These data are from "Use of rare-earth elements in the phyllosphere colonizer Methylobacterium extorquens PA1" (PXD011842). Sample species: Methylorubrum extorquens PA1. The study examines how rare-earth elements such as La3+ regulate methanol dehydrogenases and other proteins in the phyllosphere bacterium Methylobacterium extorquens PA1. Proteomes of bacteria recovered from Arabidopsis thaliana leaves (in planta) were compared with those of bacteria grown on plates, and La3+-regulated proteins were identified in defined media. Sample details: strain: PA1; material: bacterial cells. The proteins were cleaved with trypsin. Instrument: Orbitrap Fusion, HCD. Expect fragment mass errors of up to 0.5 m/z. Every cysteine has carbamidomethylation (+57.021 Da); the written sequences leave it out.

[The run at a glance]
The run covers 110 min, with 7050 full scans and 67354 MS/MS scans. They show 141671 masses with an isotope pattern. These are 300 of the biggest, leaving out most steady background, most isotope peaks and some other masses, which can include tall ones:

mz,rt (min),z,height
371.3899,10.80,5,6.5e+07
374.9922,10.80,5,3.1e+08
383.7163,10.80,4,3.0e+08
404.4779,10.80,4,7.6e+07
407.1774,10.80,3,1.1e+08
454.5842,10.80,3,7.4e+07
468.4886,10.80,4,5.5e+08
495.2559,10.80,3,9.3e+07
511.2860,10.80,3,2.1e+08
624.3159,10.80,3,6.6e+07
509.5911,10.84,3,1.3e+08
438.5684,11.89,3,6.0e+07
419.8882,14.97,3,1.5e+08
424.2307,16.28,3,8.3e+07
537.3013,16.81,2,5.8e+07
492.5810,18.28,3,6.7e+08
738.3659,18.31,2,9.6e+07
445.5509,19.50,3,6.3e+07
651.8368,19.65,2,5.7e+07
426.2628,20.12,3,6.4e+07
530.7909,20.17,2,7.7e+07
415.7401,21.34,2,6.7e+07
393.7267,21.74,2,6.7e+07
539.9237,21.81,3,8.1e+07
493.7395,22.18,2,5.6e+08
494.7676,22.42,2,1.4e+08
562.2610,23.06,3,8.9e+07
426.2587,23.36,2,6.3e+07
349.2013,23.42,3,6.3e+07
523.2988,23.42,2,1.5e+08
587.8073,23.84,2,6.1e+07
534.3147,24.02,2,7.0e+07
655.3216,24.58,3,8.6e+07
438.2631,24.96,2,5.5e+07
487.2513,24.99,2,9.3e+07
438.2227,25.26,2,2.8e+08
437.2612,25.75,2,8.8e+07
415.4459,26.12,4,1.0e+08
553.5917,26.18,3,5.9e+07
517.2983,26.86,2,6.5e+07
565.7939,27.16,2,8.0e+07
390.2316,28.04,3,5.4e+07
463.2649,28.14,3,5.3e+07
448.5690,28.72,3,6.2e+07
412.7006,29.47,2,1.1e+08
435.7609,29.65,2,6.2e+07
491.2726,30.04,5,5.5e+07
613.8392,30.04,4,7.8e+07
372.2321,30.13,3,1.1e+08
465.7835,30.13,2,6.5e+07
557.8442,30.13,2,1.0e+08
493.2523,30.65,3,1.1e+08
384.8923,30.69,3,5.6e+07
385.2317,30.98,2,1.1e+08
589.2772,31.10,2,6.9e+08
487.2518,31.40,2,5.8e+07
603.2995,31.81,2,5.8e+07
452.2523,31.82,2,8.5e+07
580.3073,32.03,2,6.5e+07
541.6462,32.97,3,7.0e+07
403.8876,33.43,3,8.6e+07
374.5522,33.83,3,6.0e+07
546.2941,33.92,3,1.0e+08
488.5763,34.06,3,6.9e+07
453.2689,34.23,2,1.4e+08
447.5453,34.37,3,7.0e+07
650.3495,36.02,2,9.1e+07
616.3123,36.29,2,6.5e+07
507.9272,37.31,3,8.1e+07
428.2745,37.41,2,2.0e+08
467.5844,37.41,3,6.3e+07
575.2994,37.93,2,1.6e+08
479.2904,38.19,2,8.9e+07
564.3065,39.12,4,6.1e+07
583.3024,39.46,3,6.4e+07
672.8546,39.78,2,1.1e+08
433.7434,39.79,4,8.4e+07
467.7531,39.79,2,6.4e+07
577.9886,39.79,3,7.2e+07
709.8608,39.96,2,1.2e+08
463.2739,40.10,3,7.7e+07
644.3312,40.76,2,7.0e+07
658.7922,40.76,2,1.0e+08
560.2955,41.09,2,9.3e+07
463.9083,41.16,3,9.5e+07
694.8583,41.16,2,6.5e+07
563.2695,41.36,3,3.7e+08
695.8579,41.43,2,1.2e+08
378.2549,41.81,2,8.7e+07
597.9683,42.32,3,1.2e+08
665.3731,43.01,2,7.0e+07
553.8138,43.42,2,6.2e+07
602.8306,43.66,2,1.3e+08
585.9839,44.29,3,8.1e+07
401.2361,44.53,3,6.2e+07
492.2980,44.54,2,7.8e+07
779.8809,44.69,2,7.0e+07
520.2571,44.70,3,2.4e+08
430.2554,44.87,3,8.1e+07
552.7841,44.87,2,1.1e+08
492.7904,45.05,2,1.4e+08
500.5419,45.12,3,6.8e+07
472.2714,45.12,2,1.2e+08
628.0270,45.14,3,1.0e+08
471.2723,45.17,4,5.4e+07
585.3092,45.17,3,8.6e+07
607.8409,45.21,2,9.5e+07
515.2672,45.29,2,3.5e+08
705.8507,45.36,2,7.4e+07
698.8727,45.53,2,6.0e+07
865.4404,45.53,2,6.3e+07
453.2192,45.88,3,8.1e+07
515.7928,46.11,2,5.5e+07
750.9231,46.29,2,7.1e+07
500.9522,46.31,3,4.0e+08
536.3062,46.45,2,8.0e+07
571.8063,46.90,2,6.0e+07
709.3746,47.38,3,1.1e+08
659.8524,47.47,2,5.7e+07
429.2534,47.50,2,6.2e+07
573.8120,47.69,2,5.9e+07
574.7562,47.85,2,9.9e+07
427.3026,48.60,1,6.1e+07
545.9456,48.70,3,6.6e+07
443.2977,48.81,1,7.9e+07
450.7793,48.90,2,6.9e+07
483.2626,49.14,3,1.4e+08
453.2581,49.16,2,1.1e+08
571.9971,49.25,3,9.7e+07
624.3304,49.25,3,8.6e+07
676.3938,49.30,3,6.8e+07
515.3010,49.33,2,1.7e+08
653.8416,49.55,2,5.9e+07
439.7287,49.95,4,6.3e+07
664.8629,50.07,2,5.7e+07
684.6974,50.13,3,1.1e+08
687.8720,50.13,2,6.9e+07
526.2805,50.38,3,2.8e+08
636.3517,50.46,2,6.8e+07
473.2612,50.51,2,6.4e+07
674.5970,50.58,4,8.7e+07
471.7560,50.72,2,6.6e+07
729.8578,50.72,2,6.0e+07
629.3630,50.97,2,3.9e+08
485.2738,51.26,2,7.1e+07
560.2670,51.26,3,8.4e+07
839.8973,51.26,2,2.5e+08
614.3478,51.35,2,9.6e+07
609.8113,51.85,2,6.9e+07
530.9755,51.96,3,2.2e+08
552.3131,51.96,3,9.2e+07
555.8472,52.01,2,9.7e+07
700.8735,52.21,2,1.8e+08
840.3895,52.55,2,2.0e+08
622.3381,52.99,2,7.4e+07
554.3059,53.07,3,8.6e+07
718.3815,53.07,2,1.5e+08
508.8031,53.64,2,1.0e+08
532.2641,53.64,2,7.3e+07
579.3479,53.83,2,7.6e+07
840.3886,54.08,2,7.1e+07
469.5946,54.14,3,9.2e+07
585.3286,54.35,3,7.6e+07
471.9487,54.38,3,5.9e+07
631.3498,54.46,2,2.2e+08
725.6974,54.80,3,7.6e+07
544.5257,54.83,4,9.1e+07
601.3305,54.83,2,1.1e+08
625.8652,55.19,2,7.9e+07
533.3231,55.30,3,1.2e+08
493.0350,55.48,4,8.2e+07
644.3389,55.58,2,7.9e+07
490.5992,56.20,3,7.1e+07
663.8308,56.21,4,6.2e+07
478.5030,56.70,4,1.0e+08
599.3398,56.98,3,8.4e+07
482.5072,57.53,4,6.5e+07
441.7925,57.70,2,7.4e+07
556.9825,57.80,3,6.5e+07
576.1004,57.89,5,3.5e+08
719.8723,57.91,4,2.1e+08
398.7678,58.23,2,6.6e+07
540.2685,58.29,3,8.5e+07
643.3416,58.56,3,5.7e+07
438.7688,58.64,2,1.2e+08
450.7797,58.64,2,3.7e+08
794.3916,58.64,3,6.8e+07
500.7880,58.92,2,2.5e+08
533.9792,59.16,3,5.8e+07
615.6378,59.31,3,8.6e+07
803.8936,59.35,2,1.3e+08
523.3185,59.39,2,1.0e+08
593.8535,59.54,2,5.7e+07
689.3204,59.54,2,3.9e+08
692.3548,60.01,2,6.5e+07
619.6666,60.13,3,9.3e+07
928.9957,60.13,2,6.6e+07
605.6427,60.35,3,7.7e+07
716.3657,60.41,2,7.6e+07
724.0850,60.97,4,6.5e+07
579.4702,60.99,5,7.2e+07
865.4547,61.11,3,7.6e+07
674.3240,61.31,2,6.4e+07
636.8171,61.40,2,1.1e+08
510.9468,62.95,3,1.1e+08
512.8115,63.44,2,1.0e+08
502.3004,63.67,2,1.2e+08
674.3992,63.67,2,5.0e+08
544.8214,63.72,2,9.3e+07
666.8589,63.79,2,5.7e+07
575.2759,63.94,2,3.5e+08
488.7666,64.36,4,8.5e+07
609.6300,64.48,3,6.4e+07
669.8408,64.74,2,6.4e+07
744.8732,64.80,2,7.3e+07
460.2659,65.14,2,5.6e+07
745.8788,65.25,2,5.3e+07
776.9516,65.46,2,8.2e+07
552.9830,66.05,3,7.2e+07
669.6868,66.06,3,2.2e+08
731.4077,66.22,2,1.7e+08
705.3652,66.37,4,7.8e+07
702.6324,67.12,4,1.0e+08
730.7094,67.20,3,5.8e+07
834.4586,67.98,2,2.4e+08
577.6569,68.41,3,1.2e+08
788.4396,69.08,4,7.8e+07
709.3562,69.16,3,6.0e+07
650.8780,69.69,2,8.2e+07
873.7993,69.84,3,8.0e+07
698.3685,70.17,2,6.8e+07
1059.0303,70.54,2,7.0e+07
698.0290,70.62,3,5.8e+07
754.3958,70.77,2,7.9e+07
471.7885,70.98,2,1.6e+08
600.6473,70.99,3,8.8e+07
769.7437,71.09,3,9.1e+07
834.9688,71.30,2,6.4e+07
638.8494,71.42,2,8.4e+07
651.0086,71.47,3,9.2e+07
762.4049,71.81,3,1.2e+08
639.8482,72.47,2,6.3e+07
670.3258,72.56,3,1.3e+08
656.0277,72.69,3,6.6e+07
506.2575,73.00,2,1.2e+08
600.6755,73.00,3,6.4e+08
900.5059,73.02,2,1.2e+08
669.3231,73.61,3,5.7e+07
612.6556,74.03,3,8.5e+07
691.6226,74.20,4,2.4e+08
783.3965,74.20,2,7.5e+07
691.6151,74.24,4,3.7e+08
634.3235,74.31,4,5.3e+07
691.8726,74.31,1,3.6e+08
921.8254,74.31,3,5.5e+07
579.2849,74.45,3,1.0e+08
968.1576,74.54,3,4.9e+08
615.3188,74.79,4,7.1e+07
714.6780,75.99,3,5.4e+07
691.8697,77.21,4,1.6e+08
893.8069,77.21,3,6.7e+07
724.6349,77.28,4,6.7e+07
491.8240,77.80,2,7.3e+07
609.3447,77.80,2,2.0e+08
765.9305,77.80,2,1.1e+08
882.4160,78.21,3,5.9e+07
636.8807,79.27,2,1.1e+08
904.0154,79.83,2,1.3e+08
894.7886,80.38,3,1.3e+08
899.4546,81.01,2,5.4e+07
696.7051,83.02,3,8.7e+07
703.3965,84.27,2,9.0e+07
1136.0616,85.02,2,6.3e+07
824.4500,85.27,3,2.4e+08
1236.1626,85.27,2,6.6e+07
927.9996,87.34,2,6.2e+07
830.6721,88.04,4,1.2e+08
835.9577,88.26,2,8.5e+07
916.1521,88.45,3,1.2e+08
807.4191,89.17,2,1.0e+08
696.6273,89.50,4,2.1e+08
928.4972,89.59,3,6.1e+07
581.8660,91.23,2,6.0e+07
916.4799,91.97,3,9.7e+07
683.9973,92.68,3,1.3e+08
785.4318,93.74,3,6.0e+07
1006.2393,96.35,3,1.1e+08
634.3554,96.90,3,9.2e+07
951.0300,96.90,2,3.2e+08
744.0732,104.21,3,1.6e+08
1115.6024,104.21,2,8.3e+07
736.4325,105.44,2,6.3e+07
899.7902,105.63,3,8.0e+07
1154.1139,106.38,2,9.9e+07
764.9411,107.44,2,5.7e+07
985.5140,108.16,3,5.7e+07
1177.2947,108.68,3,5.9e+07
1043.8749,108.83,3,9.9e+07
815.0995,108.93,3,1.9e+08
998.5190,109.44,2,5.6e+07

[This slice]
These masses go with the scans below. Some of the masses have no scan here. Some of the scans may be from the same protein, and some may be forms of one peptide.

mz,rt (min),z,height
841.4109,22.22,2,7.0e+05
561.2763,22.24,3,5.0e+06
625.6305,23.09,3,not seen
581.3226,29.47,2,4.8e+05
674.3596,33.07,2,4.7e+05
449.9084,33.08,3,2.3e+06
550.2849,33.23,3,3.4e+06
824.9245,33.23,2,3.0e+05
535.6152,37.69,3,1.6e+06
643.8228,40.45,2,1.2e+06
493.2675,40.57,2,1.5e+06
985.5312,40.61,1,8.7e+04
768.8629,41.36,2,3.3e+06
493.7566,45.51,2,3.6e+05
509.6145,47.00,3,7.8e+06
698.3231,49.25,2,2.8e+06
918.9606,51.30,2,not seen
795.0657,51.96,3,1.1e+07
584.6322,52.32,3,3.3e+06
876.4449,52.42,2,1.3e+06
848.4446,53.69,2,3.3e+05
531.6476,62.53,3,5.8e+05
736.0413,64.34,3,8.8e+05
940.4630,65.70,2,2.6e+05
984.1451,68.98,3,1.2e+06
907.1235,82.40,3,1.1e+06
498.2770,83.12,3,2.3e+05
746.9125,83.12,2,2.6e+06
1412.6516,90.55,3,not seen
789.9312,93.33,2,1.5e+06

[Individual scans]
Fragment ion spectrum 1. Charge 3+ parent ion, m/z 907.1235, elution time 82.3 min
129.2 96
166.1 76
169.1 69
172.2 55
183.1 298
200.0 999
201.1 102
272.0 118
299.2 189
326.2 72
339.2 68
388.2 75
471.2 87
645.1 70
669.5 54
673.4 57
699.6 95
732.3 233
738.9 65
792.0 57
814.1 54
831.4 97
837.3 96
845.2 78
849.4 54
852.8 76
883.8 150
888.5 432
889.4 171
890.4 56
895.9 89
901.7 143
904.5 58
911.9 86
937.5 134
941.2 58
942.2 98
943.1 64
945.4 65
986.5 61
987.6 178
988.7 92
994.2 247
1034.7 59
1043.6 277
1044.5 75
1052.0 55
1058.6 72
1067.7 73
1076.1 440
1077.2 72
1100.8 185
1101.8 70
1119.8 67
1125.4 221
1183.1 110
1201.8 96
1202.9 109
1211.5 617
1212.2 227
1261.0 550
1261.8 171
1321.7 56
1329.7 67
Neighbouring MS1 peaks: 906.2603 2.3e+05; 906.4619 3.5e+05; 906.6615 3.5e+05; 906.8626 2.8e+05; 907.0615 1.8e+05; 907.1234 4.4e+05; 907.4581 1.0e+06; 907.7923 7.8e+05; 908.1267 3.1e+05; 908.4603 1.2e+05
Peptide call: AQVGDVYNAEDVEKTLVGVTNEVNR, 0.99
Fragment annotation: 388.2 y(3); 732.3 y(6); 831.4 y(7); 888.5 y(8); 987.6 y(9); 1100.8 y(10); 1201.8 y(11); 1329.7 y(12); 837.3 y(15)^2; 901.7 y(16)^2; 994.2 y(18)^2; 1125.4 y(20)^2; 1211.5 y(22)^2; 1261.0 y(23)^2; 883.8 y(24)^3; 200.0 b(2); 299.2 b(3); 471.2 b(5); 1261.8 b(12); 183.1 b(2)-NH3; 339.2 b(4)-NH3; 172.2 a(2); 889.4 y(8)+i; 988.7 y(9)+i; 1101.8 y(10)+i

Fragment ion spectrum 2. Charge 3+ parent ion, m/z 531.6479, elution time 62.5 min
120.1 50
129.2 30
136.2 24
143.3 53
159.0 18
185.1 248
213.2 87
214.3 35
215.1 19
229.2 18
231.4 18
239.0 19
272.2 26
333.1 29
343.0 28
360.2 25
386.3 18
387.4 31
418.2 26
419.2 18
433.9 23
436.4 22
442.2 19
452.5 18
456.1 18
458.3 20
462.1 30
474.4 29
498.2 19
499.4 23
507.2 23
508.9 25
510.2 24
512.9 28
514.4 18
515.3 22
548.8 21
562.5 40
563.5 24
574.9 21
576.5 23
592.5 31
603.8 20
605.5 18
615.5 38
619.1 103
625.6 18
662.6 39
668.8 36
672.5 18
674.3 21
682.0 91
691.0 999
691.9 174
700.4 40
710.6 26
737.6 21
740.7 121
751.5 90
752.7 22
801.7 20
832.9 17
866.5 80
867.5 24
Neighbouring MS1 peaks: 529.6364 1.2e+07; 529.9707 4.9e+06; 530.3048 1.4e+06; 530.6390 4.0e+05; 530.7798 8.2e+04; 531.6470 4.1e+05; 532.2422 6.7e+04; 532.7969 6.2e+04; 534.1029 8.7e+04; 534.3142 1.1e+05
Peptide call: LVGSLTRPPLTWPR, 0.99
Fragment annotation: 272.2 y(2); 458.3 y(3); 866.5 y(7); 433.9 y(7)^2; 562.5 y(9)^2; 619.1 y(10)^2; 662.6 y(11)^2; 691.0 y(12)^2; 740.7 y(13)^2; 213.2 b(2); 751.5 y(6)-H2O; 682.0 y(12)-H2O^2; 185.1 a(2); 867.5 y(7)+i

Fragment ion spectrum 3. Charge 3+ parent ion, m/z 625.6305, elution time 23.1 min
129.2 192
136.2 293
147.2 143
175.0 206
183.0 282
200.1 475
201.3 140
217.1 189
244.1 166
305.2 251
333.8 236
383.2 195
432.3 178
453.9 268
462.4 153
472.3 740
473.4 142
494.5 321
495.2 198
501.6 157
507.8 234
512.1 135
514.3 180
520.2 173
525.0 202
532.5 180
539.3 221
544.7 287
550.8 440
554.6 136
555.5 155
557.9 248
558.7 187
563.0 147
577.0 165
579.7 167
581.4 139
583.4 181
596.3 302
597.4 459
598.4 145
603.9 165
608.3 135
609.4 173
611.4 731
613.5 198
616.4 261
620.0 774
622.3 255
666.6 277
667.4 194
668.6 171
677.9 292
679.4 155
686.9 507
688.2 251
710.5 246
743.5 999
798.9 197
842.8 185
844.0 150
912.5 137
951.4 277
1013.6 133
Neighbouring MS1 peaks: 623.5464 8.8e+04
Peptide call: [Carbamyl]-AENRPGPADEEGHPTVR, 0.75; anything else, 0.25
Fragment annotation: 175.0 y(1); 472.3 y(4); 609.4 y(5); 305.2 y(5)^2; 333.8 y(6)^2; 520.2 y(9)^2; 244.1 b(2); 514.3 b(4); 611.4 b(5); 383.2 b(7)^2; 951.4 b(9); 596.3 b(11)-H2O^2; 620.0 p-H2O^3; 473.4 y(4)+i

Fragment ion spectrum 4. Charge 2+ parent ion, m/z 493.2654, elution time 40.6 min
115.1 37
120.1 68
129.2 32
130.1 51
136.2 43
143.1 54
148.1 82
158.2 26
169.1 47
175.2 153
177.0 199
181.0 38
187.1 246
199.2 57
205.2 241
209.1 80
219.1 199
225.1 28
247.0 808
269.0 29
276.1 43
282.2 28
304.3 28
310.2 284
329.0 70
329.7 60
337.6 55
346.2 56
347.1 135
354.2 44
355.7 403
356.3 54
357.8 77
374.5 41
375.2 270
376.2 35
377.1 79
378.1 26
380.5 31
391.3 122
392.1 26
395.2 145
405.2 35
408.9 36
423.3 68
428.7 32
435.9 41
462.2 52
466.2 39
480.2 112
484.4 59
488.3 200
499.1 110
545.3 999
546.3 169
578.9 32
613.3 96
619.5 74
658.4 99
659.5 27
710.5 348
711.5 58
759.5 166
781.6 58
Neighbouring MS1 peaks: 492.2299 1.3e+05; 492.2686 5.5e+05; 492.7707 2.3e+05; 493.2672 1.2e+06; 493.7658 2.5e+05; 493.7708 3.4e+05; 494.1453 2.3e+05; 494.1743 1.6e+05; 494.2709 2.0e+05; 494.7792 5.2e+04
Peptide call: GFAPNGLGPR, 0.98
Fragment annotation: 175.2 y(1); 499.1 y(5); 613.3 y(6); 710.5 y(7); 355.7 y(7)^2; 781.6 y(8); 391.3 y(8)^2; 205.2 b(2); 276.1 b(3); 158.2 y(1)-NH3; 187.1 b(2)-H2O; 177.0 a(2); 120.1 imm(F); 711.5 y(7)+i

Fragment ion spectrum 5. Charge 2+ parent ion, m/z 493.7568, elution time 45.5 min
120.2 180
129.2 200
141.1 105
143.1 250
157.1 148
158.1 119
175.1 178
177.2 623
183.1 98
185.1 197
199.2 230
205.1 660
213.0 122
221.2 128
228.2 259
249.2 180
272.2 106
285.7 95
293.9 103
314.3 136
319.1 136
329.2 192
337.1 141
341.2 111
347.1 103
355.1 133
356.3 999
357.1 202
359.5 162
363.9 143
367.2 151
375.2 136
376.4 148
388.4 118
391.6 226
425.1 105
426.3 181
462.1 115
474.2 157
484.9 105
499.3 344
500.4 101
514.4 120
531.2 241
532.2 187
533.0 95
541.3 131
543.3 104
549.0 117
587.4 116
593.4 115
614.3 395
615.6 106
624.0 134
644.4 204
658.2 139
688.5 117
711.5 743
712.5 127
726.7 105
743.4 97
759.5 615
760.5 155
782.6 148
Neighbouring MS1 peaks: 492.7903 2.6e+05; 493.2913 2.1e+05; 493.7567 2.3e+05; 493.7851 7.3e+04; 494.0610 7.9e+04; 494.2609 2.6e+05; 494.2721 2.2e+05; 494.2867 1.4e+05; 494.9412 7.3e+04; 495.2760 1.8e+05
Against scan 4, the neutral mass is about 0.98 Da heavier. Recurring here: that scan's b(2), y(1) and y(5).
Peptide call: GFAPN[Deamidated]GLGPR, 0.95
Fragment annotation: 175.1 y(1); 272.2 y(2); 329.2 y(3); 499.3 y(5); 614.3 y(6); 711.5 y(7); 356.3 y(7)^2; 782.6 y(8); 205.1 b(2); 658.2 b(7); 157.1 y(1)-H2O; 355.1 b(4)-H2O; 177.2 a(2); 484.9 p-H2O^2; 120.2 imm(F); 500.4 y(5)+i; 712.5 y(7)+i

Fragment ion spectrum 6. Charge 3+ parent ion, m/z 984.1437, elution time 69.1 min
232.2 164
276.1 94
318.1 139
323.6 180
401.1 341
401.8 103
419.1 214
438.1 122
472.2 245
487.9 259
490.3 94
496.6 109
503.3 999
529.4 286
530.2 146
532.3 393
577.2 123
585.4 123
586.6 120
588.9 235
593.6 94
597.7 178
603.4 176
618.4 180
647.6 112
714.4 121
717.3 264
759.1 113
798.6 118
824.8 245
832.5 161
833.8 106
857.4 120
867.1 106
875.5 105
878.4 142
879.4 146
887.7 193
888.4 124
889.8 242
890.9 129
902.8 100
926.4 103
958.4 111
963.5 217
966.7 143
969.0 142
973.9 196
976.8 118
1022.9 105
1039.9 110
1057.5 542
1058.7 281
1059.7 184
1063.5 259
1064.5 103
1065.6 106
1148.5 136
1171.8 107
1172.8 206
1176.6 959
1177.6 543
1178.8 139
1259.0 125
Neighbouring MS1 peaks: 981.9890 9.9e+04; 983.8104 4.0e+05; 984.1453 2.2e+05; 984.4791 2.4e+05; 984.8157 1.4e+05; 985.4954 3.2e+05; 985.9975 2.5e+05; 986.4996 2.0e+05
Peptide call: RPYNDCSVAIPGYTAINPAGTIDPSSGR picked at isotope +1, 0.40; anything else, 0.60
Fragment annotation: 232.2 y(2); 503.3 y(5); 618.4 y(6); 832.5 y(8); 1057.5 y(11); 529.4 y(11)^2; 1171.8 y(12); 887.7 y(18)^2; 1063.5 b(9); 532.3 b(9)^2; 1176.6 b(10); 588.9 b(10)^2; 833.8 b(15)^2; 714.4 y(7)-NH3; 1058.7 y(11)+i; 1064.5 b(9)+i; 1177.6 b(10)+i

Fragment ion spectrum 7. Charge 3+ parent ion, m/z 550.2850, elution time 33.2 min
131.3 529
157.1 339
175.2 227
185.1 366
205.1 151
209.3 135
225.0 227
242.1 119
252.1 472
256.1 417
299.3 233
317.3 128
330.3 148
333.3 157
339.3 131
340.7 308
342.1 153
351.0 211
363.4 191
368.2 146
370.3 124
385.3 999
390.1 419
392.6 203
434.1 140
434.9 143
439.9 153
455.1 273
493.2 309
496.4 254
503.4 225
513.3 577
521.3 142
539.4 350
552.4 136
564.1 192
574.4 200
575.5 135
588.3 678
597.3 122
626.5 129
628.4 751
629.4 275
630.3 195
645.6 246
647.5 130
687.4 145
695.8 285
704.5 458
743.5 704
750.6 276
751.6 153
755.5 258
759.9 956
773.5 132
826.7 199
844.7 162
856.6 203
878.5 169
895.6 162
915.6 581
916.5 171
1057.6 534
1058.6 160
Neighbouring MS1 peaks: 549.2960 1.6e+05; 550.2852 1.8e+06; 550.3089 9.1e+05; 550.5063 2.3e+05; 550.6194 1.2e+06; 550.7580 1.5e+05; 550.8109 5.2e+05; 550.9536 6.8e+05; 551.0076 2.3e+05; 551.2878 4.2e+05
Peptide call: LQGGHVSNLDDQPLR, 0.99
Fragment annotation: 175.2 y(1); 385.3 y(3); 513.3 y(4); 628.4 y(5); 743.5 y(6); 856.6 y(7); 1057.6 y(9); 647.5 y(11)^2; 704.5 y(13)^2; 242.1 b(2); 299.3 b(3); 493.2 b(5); 157.1 y(1)-H2O; 574.4 b(6)-H2O; 629.4 y(5)+i; 1058.6 y(9)+i

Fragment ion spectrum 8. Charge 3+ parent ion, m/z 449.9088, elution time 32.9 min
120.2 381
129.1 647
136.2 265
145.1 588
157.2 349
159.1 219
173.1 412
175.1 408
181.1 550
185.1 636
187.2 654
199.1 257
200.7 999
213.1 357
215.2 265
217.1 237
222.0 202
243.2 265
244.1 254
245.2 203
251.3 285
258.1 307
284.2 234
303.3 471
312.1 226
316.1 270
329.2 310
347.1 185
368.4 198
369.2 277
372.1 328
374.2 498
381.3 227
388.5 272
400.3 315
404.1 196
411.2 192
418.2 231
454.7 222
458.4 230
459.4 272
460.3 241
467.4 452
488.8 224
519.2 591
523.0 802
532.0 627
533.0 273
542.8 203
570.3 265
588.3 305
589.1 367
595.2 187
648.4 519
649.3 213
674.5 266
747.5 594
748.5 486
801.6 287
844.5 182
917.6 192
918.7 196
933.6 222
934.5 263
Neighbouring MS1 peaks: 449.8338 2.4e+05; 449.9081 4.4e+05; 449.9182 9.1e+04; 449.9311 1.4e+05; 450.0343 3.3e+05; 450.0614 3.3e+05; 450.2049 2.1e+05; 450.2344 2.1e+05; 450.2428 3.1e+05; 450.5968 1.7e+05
Peptide call: ATLESVVETKDR, 0.99
Fragment annotation: 175.1 y(1); 418.2 y(3); 519.2 y(4); 648.4 y(5); 747.5 y(6); 374.2 y(6)^2; 933.6 y(8); 467.4 y(8)^2; 312.1 y(8)^3; 532.0 y(9)^2; 588.3 y(10)^2; 173.1 b(2); 157.2 y(1)-H2O; 458.4 y(8)-H2O^2; 145.1 a(2); 649.3 y(5)+i

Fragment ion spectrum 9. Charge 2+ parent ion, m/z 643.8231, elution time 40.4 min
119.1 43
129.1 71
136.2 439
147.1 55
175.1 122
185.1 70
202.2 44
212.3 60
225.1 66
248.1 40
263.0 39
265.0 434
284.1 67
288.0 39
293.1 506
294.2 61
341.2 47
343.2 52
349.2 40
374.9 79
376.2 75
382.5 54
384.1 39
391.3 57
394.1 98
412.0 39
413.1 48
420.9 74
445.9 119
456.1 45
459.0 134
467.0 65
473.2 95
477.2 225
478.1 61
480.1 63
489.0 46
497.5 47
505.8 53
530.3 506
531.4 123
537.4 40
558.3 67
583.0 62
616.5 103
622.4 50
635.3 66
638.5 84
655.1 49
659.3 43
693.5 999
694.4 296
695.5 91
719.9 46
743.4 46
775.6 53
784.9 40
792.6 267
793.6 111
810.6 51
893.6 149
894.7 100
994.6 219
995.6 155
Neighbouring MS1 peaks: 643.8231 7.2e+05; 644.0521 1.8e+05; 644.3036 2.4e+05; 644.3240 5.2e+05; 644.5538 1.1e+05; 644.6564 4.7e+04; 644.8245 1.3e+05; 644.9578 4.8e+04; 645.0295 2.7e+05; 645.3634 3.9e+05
Peptide call: YETTVYGGQLR, 0.99
Fragment annotation: 175.1 y(1); 288.0 y(2); 473.2 y(4); 530.3 y(5); 693.5 y(6); 792.6 y(7); 893.6 y(8); 994.6 y(9); 293.1 b(2); 394.1 b(3); 376.2 b(3)-H2O; 477.2 b(4)-H2O; 265.0 a(2); 478.1 b(4)-H2O+i; 531.4 y(5)+i; 694.4 y(6)+i; 793.6 y(7)+i; 894.7 y(8)+i; 995.6 y(9)+i

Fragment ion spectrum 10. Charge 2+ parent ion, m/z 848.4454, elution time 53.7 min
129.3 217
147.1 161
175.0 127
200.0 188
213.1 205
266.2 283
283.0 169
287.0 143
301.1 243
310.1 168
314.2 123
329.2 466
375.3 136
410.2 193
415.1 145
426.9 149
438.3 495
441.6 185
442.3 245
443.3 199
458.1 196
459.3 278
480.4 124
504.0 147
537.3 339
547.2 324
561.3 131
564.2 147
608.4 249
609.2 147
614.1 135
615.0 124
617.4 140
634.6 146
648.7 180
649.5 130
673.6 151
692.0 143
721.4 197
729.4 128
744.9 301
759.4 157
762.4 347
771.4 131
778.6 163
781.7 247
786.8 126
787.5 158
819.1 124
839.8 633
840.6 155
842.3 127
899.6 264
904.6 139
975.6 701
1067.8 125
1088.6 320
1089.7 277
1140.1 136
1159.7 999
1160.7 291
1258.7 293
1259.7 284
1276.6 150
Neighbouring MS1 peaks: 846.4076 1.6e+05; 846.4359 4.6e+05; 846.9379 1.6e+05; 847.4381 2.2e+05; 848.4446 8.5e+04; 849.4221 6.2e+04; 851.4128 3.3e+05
Peptide call: ATHQVALGFVVEDGPR, 0.99
Fragment annotation: 175.0 y(1); 329.2 y(3); 771.4 y(7); 975.6 y(9); 1088.6 y(10); 1159.7 y(11); 1258.7 y(12); 762.4 y(14)^2; 310.1 b(3); 438.3 b(4); 537.3 b(5); 608.4 b(6); 721.4 b(7); 778.6 b(8); 410.2 a(4); 839.8 p-H2O^2; 1089.7 y(10)+i; 1160.7 y(11)+i; 1259.7 y(12)+i

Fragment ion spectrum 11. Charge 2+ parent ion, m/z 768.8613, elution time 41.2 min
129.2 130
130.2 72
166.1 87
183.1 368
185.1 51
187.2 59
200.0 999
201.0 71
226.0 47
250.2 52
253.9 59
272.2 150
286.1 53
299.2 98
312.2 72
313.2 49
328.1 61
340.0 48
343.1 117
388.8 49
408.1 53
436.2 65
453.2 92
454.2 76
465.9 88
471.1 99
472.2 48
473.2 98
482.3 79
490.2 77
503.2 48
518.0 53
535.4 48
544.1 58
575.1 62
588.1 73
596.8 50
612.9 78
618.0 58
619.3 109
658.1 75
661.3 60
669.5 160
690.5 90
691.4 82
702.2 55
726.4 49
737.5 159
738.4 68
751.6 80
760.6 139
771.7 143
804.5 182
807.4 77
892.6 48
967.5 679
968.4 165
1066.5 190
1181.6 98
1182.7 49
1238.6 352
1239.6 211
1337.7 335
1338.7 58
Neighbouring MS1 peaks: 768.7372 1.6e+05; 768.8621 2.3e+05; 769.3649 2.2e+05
Relative to scan 1, this peptide measures about 1182.64 Da lighter. The peaks in common include scan 1's b(2), b(3) and b(5). Moved by the same mass, divided by the ion's charge: that scan's y(23)^2 to 669.5 (y(12)^2 here).
Peptide call: AQVGDVYNAEDVEK, 0.99
Fragment annotation: 490.2 y(4); 619.3 y(5); 690.5 y(6); 804.5 y(7); 967.5 y(8); 1066.5 y(9); 1181.6 y(10); 1238.6 y(11); 1337.7 y(12); 669.5 y(12)^2; 200.0 b(2); 299.2 b(3); 471.1 b(5); 129.2 y(1)-H2O; 473.2 y(4)-NH3; 183.1 b(2)-NH3; 453.2 b(5)-H2O; 968.4 y(8)+i; 1182.7 y(10)+i; 1239.6 y(11)+i; 1338.7 y(12)+i

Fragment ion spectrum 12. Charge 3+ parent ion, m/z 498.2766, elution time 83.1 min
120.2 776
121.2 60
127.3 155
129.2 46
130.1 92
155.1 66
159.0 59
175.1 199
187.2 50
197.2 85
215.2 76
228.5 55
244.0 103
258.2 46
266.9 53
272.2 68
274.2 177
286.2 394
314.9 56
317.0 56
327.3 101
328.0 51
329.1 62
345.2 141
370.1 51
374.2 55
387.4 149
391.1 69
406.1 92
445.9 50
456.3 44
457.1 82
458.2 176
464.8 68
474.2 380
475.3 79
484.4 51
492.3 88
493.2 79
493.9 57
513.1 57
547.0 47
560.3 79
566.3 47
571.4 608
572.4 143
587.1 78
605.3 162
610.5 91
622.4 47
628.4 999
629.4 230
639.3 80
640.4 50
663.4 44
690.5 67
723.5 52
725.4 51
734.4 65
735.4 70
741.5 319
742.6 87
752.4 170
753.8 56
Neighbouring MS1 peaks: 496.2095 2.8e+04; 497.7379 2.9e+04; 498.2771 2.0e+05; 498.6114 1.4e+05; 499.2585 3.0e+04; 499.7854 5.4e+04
Peptide call: ITDQFFLGPSLVR, 0.99
Fragment annotation: 175.1 y(1); 274.2 y(2); 387.4 y(3); 474.2 y(4); 571.4 y(5); 286.2 y(5)^2; 628.4 y(6); 314.9 y(6)^2; 741.5 y(7); 690.5 y(12)^2; 215.2 b(2); 458.2 b(4); 605.3 b(5); 752.4 b(6); 610.5 b(11)^2; 734.4 b(6)-H2O; 187.2 a(2); 492.3 p-H2O^3; 120.2 imm(F); 475.3 y(4)+i; 572.4 y(5)+i; 629.4 y(6)+i; 742.6 y(7)+i

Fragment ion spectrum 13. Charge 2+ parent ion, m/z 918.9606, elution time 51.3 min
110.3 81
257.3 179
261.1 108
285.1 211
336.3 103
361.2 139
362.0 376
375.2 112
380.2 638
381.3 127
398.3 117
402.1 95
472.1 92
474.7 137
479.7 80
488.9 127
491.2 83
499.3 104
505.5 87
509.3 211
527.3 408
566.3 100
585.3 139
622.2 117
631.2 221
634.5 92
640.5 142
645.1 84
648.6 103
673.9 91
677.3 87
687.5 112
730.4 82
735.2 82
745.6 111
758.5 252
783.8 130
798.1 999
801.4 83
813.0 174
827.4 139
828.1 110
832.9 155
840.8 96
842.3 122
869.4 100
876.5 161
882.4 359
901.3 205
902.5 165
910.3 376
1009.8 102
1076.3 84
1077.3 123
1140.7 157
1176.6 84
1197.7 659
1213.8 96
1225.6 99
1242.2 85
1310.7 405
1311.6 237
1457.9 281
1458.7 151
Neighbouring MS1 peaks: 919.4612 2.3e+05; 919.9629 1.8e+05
Peptide call: EIHFIGNQAYSESTLK, 0.99
Fragment annotation: 361.2 y(3); 827.4 y(7); 1140.7 y(10); 1197.7 y(11); 1310.7 y(12); 1457.9 y(13); 798.1 y(14)^2; 380.2 b(3); 527.3 b(4); 640.5 b(5); 509.3 b(4)-H2O; 499.3 a(4); 910.3 p-H2O^2; 110.3 imm(H); 381.3 b(3)+i; 1311.6 y(12)+i

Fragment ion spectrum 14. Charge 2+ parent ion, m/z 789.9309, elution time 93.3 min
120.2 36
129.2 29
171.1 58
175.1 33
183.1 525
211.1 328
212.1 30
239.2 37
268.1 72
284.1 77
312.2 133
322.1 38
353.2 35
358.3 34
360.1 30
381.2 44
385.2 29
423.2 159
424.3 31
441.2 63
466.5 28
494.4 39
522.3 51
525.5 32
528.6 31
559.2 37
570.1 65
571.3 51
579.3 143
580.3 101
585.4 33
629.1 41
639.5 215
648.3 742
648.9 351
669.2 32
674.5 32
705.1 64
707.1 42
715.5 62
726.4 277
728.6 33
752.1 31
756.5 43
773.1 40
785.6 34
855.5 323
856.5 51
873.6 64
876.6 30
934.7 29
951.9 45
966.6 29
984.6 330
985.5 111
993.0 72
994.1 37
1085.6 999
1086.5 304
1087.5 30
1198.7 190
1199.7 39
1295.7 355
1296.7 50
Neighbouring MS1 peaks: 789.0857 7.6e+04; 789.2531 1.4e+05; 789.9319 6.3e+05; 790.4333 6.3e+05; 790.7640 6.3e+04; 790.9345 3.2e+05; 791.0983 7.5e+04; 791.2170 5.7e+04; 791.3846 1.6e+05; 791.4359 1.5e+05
Peptide call: LGLPITEEFGVTFR, 0.99
Fragment annotation: 175.1 y(1); 322.1 y(2); 423.2 y(3); 522.3 y(4); 579.3 y(5); 726.4 y(6); 855.5 y(7); 984.6 y(8); 1085.6 y(9); 1198.7 y(10); 1295.7 y(11); 648.3 y(11)^2; 705.1 y(12)^2; 171.1 b(2); 284.1 b(3); 381.2 b(4); 494.4 b(5); 966.6 y(8)-H2O; 639.5 y(11)-H2O^2; 353.2 a(4); 466.5 a(5); 120.2 imm(F); 424.3 y(3)+i; 856.5 y(7)+i; 985.5 y(8)+i; 1086.5 y(9)+i; 1199.7 y(10)+i; 1296.7 y(11)+i

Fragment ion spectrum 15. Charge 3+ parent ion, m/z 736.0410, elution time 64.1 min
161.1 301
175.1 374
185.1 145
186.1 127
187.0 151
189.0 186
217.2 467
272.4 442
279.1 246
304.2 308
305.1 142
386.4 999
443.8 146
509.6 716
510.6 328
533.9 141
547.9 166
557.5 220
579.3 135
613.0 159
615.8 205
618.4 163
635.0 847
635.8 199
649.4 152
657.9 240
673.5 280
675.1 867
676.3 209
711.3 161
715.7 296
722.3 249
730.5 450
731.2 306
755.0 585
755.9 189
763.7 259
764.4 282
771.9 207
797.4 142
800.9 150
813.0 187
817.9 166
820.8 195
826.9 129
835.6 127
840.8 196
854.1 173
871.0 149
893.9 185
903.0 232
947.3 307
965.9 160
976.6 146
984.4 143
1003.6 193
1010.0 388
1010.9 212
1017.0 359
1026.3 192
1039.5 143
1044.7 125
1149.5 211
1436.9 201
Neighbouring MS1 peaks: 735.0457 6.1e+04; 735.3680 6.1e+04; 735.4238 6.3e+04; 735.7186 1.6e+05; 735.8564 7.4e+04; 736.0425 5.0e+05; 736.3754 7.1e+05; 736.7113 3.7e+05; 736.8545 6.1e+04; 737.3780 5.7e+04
Peptide call: TSDVYDPDRISADLDIVRR, 0.95
Fragment annotation: 175.1 y(1); 272.4 y(4)^2; 386.4 y(6)^2; 443.8 y(7)^2; 1044.7 y(9); 579.3 y(10)^2; 657.9 y(11)^2; 763.7 y(13)^2; 509.6 y(13)^3; 820.8 y(14)^2; 547.9 y(14)^3; 635.0 y(16)^3; 1010.0 y(17)^2; 673.5 y(17)^3; 189.0 b(2); 304.2 b(3); 161.1 a(2)

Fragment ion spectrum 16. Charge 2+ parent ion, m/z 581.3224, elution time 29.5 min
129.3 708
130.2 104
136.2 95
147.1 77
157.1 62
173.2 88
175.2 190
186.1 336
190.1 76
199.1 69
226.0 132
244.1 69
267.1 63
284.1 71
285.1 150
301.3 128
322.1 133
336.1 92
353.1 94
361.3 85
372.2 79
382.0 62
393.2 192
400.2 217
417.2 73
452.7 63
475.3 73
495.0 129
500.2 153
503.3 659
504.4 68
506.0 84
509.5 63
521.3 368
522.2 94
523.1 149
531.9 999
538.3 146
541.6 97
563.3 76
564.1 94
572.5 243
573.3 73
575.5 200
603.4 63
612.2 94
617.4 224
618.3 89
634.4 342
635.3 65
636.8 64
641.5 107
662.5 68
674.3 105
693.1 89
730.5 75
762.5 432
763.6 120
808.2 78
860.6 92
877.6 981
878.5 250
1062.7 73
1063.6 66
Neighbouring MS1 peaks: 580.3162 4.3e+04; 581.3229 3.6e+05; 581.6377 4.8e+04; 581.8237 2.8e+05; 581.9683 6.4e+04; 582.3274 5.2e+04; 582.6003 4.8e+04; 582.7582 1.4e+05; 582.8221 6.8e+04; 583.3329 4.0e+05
Peptide call: VGKDQLQAFR, 0.99
Fragment annotation: 175.2 y(1); 322.1 y(2); 393.2 y(3); 521.3 y(4); 634.4 y(5); 762.5 y(6); 382.0 y(6)^2; 877.6 y(7); 1062.7 y(9); 531.9 y(9)^2; 285.1 b(3); 400.2 b(4); 641.5 b(6); 617.4 y(5)-NH3; 267.1 b(3)-H2O; 129.3 a(2); 372.2 a(4); 503.3 y(4)-H2O or y(8)^2; 572.5 p-H2O^2; 522.2 y(4)+i; 618.3 y(5)-NH3+i; 635.3 y(5)+i; 763.6 y(6)+i; 878.5 y(7)+i

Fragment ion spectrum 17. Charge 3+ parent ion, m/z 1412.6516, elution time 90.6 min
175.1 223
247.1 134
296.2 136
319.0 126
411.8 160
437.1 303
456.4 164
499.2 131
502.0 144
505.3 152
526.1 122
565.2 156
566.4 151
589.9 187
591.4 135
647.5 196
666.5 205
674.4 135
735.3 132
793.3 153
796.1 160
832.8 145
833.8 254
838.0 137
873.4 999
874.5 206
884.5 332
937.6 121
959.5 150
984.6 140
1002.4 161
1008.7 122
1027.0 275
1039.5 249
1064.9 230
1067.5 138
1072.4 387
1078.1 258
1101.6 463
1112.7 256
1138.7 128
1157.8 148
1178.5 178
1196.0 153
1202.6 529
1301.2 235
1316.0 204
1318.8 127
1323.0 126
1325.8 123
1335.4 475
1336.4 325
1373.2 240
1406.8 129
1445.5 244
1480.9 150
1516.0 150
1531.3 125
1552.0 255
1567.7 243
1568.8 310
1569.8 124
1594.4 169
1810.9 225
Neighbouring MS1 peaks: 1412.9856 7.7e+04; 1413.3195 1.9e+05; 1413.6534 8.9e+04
Peptide call: NFDVNRDGFINGFAPGSGCNYTNFGAGAITVEPECVNVR, 0.90
Fragment annotation: 175.1 y(1); 873.4 y(7); 437.1 y(7)^2; 1002.4 y(8); 502.0 y(8)^2; 1101.6 y(9); 1202.6 y(10); 1335.4 y(25)^2; 1178.5 b(10); 589.9 b(10)^2; 1567.7 b(14); 1406.8 p-H2O^3; 874.5 y(7)+i

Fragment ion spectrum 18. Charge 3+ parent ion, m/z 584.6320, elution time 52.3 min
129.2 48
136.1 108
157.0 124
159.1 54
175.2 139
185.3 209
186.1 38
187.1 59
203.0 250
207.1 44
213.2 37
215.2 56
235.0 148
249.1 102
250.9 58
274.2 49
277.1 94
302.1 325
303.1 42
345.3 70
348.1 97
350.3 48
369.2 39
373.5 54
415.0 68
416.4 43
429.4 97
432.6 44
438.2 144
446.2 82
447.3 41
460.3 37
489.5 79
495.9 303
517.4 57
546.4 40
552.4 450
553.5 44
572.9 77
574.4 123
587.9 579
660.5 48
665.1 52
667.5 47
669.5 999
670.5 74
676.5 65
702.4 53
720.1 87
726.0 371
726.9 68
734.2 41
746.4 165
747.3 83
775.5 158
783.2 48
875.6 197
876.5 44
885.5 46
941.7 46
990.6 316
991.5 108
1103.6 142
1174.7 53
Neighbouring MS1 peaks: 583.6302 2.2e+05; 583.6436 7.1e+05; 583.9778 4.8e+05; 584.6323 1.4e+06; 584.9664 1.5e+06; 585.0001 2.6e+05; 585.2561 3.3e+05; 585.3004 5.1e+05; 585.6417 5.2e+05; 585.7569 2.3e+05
Peptide call: SDVIYAIDEGDKTGIR, 0.99
Fragment annotation: 175.2 y(1); 345.3 y(3); 446.2 y(4); 574.4 y(5); 746.4 y(7); 875.6 y(8); 438.2 y(8)^2; 990.6 y(9); 495.9 y(9)^2; 1103.6 y(10); 552.4 y(10)^2; 1174.7 y(11); 587.9 y(11)^2; 669.5 y(12)^2; 726.0 y(13)^2; 775.5 y(14)^2; 203.0 b(2); 302.1 b(3); 660.5 y(12)-H2O^2; 274.2 a(3); 429.4 y(8)-H2O^2 or y(4)-NH3; 136.1 imm(Y); 747.3 y(7)+i; 876.5 y(8)+i; 991.5 y(9)+i

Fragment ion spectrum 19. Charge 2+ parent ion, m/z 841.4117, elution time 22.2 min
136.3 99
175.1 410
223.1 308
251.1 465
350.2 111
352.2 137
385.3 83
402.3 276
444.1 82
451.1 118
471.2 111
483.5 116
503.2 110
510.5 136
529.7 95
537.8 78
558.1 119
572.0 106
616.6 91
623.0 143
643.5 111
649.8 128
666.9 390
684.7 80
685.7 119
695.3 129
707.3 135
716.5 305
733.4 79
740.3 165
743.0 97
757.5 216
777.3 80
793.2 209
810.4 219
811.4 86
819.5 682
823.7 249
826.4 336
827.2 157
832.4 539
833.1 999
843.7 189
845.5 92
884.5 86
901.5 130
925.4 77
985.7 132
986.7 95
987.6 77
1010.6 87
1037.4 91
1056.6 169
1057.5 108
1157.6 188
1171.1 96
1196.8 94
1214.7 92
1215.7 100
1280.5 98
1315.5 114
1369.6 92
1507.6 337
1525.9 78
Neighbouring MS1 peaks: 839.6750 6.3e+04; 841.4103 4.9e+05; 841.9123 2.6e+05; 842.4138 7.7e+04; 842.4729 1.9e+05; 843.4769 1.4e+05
Peptide call: SYVTGTATGSPEEARR, 0.90
Fragment annotation: 175.1 y(1); 402.3 y(3); 757.5 y(6); 901.5 y(8); 666.9 y(13)^2; 716.5 y(14)^2; 251.1 b(2); 350.2 b(3); 451.1 b(4); 925.4 b(10); 1280.5 b(13); 1507.6 b(15); 385.3 y(3)-NH3; 740.3 y(6)-NH3; 826.4 y(7)-H2O; 884.5 y(8)-NH3; 1056.6 y(10)-NH3; 1157.6 y(11)-NH3; 223.1 a(2); 810.4 a(9); 832.4 p-H2O^2; 1057.5 y(10)-NH3+i

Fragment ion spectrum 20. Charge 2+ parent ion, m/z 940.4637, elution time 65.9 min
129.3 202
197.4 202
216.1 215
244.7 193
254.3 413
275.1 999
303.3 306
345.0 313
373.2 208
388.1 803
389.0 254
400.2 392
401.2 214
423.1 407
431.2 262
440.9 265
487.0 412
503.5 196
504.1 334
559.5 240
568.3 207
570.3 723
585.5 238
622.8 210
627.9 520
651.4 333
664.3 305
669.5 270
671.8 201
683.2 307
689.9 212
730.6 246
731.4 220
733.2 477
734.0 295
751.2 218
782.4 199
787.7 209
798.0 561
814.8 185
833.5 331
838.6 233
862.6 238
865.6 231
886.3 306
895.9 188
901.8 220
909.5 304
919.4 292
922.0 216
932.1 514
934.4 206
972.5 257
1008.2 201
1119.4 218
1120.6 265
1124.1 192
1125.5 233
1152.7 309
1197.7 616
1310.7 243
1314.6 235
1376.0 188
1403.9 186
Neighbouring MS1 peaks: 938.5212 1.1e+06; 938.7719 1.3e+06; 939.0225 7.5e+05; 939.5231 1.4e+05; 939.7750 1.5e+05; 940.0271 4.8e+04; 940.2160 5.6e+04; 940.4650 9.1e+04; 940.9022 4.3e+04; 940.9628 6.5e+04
Peptide call: [Carbamyl]-EIHFIGNQAYSESTLK, 0.35; anything else, 0.65
Fragment annotation: 664.3 y(6); 1197.7 y(11); 1310.7 y(12); 798.0 y(14)^2; 423.1 b(3); 570.3 b(4); 683.2 b(5); 431.2 y(4)-NH3

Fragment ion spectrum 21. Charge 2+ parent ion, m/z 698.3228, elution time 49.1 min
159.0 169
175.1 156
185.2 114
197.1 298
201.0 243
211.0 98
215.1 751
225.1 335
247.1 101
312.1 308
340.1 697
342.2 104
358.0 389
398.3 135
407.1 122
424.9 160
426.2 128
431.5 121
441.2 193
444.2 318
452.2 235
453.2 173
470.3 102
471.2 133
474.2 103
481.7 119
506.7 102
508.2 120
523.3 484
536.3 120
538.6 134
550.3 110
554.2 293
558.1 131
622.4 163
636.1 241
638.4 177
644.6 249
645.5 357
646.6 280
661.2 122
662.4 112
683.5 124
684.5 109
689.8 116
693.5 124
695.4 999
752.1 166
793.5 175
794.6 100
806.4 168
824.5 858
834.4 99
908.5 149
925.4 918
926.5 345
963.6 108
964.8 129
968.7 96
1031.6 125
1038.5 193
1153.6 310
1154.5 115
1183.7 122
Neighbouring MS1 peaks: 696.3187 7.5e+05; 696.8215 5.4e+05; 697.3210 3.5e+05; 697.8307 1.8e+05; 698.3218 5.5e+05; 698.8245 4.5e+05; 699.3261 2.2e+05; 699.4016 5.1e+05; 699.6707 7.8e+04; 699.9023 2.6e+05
Peptide call: ELDLTEGDAYNR, 0.99
Fragment annotation: 175.1 y(1); 452.2 y(3); 523.3 y(4); 638.4 y(5); 695.4 y(6); 824.5 y(7); 925.4 y(8); 1038.5 y(9); 1153.6 y(10); 358.0 b(3); 471.2 b(4); 806.4 y(7)-H2O; 908.5 y(8)-NH3; 225.1 b(2)-H2O; 215.1 a(2); 926.5 y(8)+i; 1154.5 y(10)+i

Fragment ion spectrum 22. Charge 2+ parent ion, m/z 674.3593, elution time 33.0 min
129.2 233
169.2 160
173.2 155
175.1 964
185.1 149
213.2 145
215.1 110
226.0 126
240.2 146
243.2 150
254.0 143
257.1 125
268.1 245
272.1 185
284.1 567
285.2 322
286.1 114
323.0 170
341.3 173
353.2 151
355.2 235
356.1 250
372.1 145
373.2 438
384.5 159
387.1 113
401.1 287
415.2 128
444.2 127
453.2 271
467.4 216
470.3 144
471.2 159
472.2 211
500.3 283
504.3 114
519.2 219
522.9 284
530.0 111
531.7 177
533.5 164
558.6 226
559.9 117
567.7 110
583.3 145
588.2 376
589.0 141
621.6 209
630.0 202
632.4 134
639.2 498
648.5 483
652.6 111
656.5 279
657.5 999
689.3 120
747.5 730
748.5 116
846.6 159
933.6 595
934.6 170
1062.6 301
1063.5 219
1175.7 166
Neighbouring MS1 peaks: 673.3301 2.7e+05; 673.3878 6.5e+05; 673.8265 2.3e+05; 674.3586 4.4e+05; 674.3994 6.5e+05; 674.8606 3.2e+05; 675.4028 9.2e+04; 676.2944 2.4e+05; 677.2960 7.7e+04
Same neutral mass as scan 8, in a different charge state and at about the same time. Recurring here: scan 8's b(2), y(1), y(4), y(5), y(6), y(8), y(8)^2 and y(10)^2.
Peptide call: ATLESVVETKDR, 0.99
Fragment annotation: 175.1 y(1); 519.2 y(4); 648.5 y(5); 747.5 y(6); 846.6 y(7); 933.6 y(8); 467.4 y(8)^2; 1062.6 y(9); 1175.7 y(10); 588.2 y(10)^2; 639.2 y(11)^2; 173.2 b(2); 415.2 b(4); 530.0 b(10)^2; 583.3 b(6)-H2O; 748.5 y(6)+i; 934.6 y(8)+i; 1063.5 y(9)+i

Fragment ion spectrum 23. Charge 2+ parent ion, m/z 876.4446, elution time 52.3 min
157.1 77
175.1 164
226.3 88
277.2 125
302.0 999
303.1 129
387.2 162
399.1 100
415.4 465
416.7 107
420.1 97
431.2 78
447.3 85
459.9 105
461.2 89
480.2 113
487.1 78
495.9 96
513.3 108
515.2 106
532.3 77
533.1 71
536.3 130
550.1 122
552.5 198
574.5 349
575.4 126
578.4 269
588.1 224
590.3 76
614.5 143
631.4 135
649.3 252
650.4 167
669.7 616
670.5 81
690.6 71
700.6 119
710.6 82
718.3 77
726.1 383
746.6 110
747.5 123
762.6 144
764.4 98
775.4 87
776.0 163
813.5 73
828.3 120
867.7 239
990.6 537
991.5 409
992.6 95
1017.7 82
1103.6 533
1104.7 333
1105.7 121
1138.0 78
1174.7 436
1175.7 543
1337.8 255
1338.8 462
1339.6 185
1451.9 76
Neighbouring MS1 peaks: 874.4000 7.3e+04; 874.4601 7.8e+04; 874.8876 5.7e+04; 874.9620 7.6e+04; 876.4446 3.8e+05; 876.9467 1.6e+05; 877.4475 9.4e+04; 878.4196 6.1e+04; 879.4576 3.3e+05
The same neutral mass as scan 18, at another charge and at about the same time. Shared peaks include scan 18's y(9), y(9)^2, y(10), y(10)^2, y(11), y(11)^2, y(12)^2 and y(13)^2.
Peptide call: SDVIYAIDEGDKTGIR, 0.99
Fragment annotation: 574.5 y(5); 746.6 y(7); 990.6 y(9); 495.9 y(9)^2; 1103.6 y(10); 552.5 y(10)^2; 1174.7 y(11); 588.1 y(11)^2; 1337.8 y(12); 669.7 y(12)^2; 726.1 y(13)^2; 302.0 b(3); 415.4 b(4); 578.4 b(5); 649.3 b(6); 762.6 b(7); 157.1 y(1)-H2O; 631.4 b(6)-H2O; 387.2 a(4); 175.1 y(1) or a(2); 867.7 p-H2O^2; 575.4 y(5)+i; 991.5 y(9)+i; 1104.7 y(10)+i

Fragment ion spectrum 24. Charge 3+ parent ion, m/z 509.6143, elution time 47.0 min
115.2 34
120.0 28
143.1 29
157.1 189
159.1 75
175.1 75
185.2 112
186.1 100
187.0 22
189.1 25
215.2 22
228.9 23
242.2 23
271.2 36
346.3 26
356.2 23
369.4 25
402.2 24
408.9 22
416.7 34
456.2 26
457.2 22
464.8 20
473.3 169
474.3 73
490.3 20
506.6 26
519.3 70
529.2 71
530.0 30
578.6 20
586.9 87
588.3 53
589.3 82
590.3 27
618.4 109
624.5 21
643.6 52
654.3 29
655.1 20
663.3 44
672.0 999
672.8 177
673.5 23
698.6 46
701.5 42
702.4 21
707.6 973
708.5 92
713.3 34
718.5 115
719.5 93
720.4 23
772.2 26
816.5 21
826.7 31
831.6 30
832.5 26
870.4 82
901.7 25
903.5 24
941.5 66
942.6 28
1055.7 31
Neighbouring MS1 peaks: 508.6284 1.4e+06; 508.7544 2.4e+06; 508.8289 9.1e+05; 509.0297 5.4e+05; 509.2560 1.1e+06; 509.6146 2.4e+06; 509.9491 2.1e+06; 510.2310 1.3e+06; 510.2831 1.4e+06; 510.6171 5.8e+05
Peptide call: IAGIDREALDGQIR, 0.99
Fragment annotation: 175.1 y(1); 473.3 y(4); 588.3 y(5); 701.5 y(6); 586.9 y(10)^2; 643.6 y(11)^2; 672.0 y(12)^2; 707.6 y(13)^2; 185.2 b(2); 242.2 b(3); 271.2 y(2)-NH3; 157.1 y(1)-H2O or a(2); 474.3 y(4)+i; 702.4 y(6)+i

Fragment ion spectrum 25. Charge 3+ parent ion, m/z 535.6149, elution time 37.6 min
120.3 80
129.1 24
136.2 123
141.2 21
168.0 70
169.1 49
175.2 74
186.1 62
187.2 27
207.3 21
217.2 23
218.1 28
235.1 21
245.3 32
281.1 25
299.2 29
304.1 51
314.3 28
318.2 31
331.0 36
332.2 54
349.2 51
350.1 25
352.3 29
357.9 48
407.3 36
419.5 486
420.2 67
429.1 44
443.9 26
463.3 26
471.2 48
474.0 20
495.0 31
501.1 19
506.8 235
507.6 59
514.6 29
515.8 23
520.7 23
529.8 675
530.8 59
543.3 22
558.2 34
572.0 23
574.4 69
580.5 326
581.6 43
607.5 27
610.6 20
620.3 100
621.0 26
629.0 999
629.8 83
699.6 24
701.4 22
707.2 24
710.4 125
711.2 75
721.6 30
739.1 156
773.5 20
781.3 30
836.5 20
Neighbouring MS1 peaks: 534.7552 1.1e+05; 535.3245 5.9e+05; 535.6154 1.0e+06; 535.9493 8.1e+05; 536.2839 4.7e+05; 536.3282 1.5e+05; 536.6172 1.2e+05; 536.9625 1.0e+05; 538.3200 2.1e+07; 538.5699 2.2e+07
Peptide call: QGYPFAQVRPTGQR, 0.99
Fragment annotation: 175.2 y(1); 407.3 y(7)^2; 506.8 y(9)^2; 580.5 y(10)^2; 629.0 y(11)^2; 419.5 y(11)^3; 710.4 y(12)^2; 739.1 y(13)^2; 186.1 b(2); 349.2 b(3); 620.3 y(11)-NH3^2 or y(11)-H2O^2; 529.8 p-H2O^3; 120.3 imm(F); 136.2 imm(Y)

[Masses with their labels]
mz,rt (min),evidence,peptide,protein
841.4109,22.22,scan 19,SYVTGTATGSPEEARR,bamA
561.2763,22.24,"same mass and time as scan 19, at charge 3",SYVTGTATGSPEEARR,bamA
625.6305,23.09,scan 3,[Carbamyl]-AENRPGPADEEGHPTVR (uncertain),"histidine kinase (A0AAX3WM78), if the peptide is right"
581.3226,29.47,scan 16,VGKDQLQAFR,bamA
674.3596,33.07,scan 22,ATLESVVETKDR,bamA
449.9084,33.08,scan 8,ATLESVVETKDR,bamA
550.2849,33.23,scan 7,LQGGHVSNLDDQPLR,bamA
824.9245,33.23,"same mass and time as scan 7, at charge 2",LQGGHVSNLDDQPLR,bamA
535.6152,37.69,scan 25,QGYPFAQVRPTGQR,bamA
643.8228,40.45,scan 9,YETTVYGGQLR,bamA
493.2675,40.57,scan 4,GFAPNGLGPR,bamA
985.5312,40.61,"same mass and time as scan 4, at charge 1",GFAPNGLGPR,bamA
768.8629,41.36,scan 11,AQVGDVYNAEDVEK,bamA
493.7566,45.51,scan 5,GFAPN[Deamidated]GLGPR,bamA
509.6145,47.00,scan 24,IAGIDREALDGQIR,bamA
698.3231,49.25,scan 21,ELDLTEGDAYNR,bamA
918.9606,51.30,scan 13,EIHFIGNQAYSESTLK,bamA
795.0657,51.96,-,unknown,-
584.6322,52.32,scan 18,SDVIYAIDEGDKTGIR,bamA
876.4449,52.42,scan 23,SDVIYAIDEGDKTGIR,bamA
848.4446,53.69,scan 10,ATHQVALGFVVEDGPR,bamA
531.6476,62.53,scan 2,LVGSLTRPPLTWPR,histidine kinase (A0AAX3WM78)
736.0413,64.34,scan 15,TSDVYDPDRISADLDIVRR,bamA
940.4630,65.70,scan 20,[Carbamyl]-EIHFIGNQAYSESTLK (only a guess),"bamA, if the peptide is right"
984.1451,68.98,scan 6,RPYNDCSVAIPGYTAINPAGTIDPSSGR picked at isotope +1 (only a guess),"bamA, if the peptide is right"
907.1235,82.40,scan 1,AQVGDVYNAEDVEKTLVGVTNEVNR,bamA
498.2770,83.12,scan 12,ITDQFFLGPSLVR,bamA
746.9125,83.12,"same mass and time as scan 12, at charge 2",ITDQFFLGPSLVR,bamA
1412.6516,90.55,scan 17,NFDVNRDGFINGFAPGSGCNYTNFGAGAITVEPECVNVR,bamA
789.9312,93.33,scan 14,LGLPITEEFGVTFR,bamA

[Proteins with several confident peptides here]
- Scans 1, 4, 5, 7, 8, 9, 10, 11, 12, 13, 14, 15, 16, 17, 18, 19, 21, 22, 23, 24 and 25: 18 peptides of Outer membrane protein assembly factor BamA (bamA, B7KZG8, Methylorubrum extorquens). These scans cover residues 53-68, 112-123, 164-195, 211-229, 280-332, 335-350, 372-383, 505-529, 664-701, 757-795 and 838-847 of its 854 residues. Scans 6 and 20 may belong here too.